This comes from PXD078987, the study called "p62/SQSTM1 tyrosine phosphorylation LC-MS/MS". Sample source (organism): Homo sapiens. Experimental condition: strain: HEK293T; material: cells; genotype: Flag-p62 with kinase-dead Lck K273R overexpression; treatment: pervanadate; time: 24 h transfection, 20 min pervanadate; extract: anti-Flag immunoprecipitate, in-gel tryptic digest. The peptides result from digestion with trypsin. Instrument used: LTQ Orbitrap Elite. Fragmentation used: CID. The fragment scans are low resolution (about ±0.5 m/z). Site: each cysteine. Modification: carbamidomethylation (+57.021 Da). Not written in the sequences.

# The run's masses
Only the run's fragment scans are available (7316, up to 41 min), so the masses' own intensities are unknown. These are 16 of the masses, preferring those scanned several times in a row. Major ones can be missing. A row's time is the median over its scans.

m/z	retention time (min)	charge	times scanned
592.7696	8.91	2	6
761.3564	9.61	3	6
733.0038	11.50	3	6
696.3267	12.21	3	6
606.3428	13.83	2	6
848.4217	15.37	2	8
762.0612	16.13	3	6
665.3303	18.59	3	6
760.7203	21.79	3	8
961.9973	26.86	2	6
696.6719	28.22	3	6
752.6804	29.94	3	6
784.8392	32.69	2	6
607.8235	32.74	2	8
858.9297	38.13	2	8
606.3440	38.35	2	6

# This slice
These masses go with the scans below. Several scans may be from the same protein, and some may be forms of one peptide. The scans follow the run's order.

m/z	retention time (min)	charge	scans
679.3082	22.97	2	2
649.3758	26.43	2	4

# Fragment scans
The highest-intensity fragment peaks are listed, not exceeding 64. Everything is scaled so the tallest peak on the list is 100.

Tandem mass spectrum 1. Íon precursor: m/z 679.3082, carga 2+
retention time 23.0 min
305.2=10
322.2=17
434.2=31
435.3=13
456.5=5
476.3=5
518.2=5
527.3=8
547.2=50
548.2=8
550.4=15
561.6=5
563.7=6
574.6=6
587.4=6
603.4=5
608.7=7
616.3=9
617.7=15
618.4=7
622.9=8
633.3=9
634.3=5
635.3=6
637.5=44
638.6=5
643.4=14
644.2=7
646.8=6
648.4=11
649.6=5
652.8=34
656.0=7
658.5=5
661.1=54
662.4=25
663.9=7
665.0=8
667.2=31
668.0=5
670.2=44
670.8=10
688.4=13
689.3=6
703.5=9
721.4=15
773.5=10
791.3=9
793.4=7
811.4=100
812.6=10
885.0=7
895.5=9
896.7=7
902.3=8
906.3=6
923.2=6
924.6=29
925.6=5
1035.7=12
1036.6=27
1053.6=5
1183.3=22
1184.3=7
Candidates:
1. [Formyl]-FEELNM[Oxidation]DLFR 0.90
From: Endoplasmic reticulum chaperone BiP (HSPA5, P11021)
Ion assignments: y2 322.2, y4 550.4, y6 811.4, y7 924.6, y8 1053.6, y8^2+ 527.3, b2 305.2, b3 434.2, b4 547.2, b5 661.1, b7 923.2, b9 1183.3, y6-H2O 793.4, b5-H2O 643.4, b6-NH3 791.3, b7-NH3 906.3, a5 633.3, a7 895.5, b8 or y8-NH3 1036.6, prec-H2O^2+ 670.2, b4 isotope 548.2, y6 isotope 812.6, y7 isotope 925.6, b9 isotope 1184.3

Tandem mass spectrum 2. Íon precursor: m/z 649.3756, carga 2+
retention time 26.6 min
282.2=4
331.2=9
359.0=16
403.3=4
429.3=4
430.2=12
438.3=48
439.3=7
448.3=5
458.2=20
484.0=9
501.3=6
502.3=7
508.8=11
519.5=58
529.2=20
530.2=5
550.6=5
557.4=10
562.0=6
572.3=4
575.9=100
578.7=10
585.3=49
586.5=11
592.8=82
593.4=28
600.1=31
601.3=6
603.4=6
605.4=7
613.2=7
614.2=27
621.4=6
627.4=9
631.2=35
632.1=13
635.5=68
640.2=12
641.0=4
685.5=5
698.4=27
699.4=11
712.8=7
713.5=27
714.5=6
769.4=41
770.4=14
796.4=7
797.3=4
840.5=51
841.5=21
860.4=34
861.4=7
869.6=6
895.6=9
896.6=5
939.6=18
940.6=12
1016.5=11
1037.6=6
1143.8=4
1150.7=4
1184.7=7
Candidates:
1. GNGAERVRVALR 0.70
2. LLKFPLGPCPR 0.10
3. none of these 0.20
From: Histone-lysine N-methyltransferase 2B (KMT2B, Q9UMN6), if the peptide is right
Ion assignments (top candidate): y3 359.0, y4 458.2, y6 713.5, y7 869.6, b5 429.3, b6 585.3, b8 840.5, b9 939.6, b4-H2O 282.2, a6 557.4, prec-H2O^2+ 640.2, b6 isotope 586.5, y6 isotope 714.5, b8 isotope 841.5, b9 isotope 940.6

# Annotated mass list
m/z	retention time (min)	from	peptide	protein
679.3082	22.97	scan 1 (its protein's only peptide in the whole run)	[Formyl]-FEELNM[Oxidation]DLFR	HSPA5 (rests on one peptide)
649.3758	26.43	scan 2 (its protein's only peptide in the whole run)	GNGAERVRVALR (uncertain)	KMT2B, if the peptide is right (rests on one peptide)